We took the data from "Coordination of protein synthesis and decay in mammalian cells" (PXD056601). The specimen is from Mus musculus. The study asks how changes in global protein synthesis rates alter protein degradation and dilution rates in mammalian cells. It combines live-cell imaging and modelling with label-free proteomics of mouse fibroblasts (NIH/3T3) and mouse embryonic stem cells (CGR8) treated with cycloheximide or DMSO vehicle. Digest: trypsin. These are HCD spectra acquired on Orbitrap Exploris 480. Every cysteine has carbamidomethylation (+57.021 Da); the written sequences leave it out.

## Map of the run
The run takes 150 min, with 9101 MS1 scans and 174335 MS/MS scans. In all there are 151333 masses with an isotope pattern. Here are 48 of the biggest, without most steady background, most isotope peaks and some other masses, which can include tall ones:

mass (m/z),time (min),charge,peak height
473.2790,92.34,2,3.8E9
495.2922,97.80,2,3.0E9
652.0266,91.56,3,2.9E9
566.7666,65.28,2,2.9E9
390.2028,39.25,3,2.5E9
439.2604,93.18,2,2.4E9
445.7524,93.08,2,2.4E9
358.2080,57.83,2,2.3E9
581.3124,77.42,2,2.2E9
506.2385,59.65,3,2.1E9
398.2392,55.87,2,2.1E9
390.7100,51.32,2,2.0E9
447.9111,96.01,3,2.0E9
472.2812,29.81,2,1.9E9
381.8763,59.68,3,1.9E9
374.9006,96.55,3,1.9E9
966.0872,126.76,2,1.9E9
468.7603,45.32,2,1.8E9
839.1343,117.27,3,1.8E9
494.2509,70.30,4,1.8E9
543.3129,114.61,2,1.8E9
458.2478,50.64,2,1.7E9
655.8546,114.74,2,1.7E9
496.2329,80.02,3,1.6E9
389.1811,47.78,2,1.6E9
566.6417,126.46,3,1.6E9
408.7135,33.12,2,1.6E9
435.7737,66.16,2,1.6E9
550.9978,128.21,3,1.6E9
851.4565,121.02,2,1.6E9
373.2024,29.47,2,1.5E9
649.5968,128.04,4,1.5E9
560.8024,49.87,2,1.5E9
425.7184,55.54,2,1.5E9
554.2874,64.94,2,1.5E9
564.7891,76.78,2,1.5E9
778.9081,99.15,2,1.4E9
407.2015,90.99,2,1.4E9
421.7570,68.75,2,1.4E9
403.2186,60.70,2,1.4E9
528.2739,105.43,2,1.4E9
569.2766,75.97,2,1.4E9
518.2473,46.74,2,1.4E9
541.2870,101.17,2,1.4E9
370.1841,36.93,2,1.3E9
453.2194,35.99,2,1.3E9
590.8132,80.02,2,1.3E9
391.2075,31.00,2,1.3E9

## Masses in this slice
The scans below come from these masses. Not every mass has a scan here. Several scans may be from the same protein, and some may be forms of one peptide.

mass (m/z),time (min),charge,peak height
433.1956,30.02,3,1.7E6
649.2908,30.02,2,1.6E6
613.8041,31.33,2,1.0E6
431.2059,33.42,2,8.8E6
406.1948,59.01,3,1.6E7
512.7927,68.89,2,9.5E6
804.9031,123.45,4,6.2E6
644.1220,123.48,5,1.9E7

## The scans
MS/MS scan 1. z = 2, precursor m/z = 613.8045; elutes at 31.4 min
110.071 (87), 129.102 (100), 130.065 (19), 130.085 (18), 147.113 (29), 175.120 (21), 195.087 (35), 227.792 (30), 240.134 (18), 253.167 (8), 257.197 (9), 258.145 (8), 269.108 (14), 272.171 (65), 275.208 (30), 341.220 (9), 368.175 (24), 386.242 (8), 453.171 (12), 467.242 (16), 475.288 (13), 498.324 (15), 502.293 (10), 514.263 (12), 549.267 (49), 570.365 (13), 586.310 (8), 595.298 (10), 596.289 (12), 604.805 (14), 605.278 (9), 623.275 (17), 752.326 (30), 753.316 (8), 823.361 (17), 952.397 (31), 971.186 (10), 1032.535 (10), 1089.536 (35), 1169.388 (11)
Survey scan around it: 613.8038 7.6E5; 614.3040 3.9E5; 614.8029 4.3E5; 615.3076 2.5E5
Assignments: 147.113 y1; 275.208 y2; 475.288 y4; 1032.535 y9; 1089.536 y10; 195.087 b2; 453.171 b4; 623.275 b6; 752.326 b7; 823.361 b8; 952.397 b9; 129.102 y1-H2O; 130.085 y1-NH3; 257.197 y2-H2O; 386.242 y3-H2O; 586.310 y5-H2O; 605.278 b6-H2O; 604.805 precursor-H2O²⁺; 240.134 internal-EK-H2O; 258.145 internal-EK; 110.071 imm H
Potential peptides:
1. HGEEGIEAEKK (99%)

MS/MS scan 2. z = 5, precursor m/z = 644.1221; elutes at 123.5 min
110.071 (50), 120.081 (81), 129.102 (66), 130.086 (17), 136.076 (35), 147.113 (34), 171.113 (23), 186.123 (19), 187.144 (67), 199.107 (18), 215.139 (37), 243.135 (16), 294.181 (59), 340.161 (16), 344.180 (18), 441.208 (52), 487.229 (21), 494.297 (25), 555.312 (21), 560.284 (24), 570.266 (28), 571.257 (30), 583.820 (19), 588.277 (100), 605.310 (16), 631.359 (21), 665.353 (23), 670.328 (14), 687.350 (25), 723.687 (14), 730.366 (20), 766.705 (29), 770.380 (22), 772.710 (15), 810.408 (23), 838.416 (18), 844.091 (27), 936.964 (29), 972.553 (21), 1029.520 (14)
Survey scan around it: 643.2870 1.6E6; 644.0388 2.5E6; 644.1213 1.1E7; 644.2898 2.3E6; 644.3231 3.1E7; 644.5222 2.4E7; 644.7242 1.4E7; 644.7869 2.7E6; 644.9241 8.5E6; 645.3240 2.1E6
Assignments: 147.113 y1; 294.181 y2; 494.297 y4; 631.359 y5; 972.553 y8; 555.312 y9²⁺; 583.820 y10²⁺; 665.353 y11²⁺; 936.964 y16²⁺; 1029.520 y18²⁺; 772.710 y20³⁺; 810.408 y21³⁺; 844.091 y22³⁺; 199.107 b2; 441.208 b5; 588.277 b6; 687.350 b7; 129.102 y1-H2O; 130.086 y1-NH3; 570.266 b6-H2O; 571.257 b6-NH3; 670.328 b7-NH3; 770.380 b8-H2O; 171.113 a2; 560.284 a6; 186.123 internal-GK; 187.144 internal-TL-CO; 215.139 internal-TL; 243.135 internal-LE; 340.161 internal-PAGN; 344.180 internal-TLE; 487.229 internal-PAGNF; 110.071 imm H; 120.081 imm F; 136.076 imm Y
Potential peptides:
1. TPAGNFVTLEEGKGDLEEYGHDLLHTVFK (99%)

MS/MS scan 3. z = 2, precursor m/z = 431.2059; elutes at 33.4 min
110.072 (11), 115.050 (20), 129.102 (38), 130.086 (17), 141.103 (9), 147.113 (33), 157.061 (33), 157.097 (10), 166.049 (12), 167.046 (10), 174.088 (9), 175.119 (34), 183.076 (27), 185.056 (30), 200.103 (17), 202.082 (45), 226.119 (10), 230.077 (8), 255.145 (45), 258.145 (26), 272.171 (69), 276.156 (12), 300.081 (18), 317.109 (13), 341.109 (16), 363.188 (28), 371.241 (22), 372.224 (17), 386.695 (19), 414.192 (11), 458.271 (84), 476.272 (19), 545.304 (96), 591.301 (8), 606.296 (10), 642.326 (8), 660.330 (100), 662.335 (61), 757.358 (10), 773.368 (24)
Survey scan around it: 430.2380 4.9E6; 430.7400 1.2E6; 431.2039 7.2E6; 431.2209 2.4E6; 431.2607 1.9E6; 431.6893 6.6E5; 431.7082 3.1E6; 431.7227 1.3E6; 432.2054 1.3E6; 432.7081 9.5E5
Assignments: 175.119 y1; 272.171 y2; 371.241 y3; 458.271 y4; 545.304 y5; 660.330 y6; 202.082 b2; 317.109 b3; 255.145 y2-NH3; 642.326 y6-H2O; 185.056 b2-NH3; 300.081 b3-NH3; 174.088 a2; 230.077 internal-ND
Potential peptides:
1. SNDSSVPR (99%)

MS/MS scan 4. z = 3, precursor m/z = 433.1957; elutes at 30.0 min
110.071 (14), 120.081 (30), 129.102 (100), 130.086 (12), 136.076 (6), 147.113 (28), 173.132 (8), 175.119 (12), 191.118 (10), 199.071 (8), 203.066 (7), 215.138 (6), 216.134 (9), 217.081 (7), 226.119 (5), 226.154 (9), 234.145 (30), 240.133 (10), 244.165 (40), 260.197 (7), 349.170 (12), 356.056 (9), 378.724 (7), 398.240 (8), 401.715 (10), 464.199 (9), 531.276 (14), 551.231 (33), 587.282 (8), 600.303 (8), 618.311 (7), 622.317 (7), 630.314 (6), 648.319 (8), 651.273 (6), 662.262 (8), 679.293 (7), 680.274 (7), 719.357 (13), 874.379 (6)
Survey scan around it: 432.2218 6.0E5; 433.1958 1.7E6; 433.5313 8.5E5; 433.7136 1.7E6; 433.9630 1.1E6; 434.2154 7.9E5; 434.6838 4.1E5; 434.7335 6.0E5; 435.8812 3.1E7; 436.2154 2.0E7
Assignments: 147.113 y1; 234.145 y2; 349.170 y3; 464.199 y4; 551.231 y5; 680.274 y6; 216.134 b2; 531.276 b5; 618.311 b6; 129.102 y1-H2O; 130.086 y1-NH3; 662.262 y6-H2O; 398.240 b4-H2O; 600.303 b6-H2O
Potential peptides:
1. KSLSDSESDDSK (99%)

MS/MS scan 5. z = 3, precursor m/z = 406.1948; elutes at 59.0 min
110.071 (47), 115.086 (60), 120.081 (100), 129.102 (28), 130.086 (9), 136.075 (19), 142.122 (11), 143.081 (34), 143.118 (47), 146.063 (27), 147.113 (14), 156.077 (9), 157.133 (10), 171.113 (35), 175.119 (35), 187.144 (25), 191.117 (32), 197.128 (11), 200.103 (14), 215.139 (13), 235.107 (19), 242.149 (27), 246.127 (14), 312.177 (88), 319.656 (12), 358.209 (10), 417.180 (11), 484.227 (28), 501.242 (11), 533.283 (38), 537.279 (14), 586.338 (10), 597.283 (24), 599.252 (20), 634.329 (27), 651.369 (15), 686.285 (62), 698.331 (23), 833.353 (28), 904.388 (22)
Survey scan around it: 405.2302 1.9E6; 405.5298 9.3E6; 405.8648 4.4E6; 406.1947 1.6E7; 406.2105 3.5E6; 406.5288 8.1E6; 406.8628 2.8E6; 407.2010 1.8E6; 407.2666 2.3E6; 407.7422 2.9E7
Assignments: 175.119 y1; 484.227 b4; 599.252 b5; 686.285 b6; 146.063 a1
Potential peptides:
1. [Acetyl]-MPRGDSEQVR (65%)

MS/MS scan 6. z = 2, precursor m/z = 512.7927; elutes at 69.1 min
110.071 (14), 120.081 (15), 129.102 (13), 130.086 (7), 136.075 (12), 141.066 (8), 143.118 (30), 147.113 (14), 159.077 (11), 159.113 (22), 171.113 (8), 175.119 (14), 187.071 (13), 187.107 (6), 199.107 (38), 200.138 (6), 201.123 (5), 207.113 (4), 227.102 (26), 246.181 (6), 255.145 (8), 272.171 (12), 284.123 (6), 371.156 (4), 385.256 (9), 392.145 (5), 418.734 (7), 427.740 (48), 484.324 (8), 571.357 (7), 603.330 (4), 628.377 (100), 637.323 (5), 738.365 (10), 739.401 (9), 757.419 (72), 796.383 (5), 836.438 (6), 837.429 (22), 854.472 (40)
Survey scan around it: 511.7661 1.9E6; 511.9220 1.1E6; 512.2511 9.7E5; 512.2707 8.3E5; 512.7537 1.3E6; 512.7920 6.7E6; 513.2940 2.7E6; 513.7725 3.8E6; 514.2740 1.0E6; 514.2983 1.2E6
Assignments: 175.119 y1; 272.171 y2; 385.256 y3; 484.324 y4; 571.357 y5; 628.377 y6; 757.419 y7; 854.472 y8; 427.740 y8²⁺; 171.113 b2; 255.145 y2-NH3; 418.734 y8-H2O²⁺; 143.118 a2; 159.077 internal-EG-CO; 159.113 internal-SV-CO; 187.071 internal-EG; 187.107 internal-SV; 199.107 internal-PE-CO; 227.102 internal-PE; 284.123 internal-PEG; 371.156 internal-PEGS
Potential peptides:
1. AVPEGSVIPR (99%)

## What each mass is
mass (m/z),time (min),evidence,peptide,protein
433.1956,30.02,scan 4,KSLSDSESDDSK,Cbx3
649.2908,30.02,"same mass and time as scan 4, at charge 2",KSLSDSESDDSK,Cbx3
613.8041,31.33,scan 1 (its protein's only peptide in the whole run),HGEEGIEAEKK,Armt1 (rests on one peptide)
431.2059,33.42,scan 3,SNDSSVPR,Scfd1
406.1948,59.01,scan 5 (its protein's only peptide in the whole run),[Acetyl]-MPRGDSEQVR (uncertain),"Tspan15, if the peptide is right (rests on one peptide)"
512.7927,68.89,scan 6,AVPEGSVIPR,Nampt
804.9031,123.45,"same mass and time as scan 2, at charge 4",TPAGNFVTLEEGKGDLEEYGHDLLHTVFK,Nampt
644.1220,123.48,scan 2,TPAGNFVTLEEGKGDLEEYGHDLLHTVFK,Nampt

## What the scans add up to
- Scans 2 and 6: 2 peptides of Nicotinamide phosphoribosyltransferase (Nampt, Q99KQ4). These scans cover residues 118-127 and 435-463 of its 491 residues.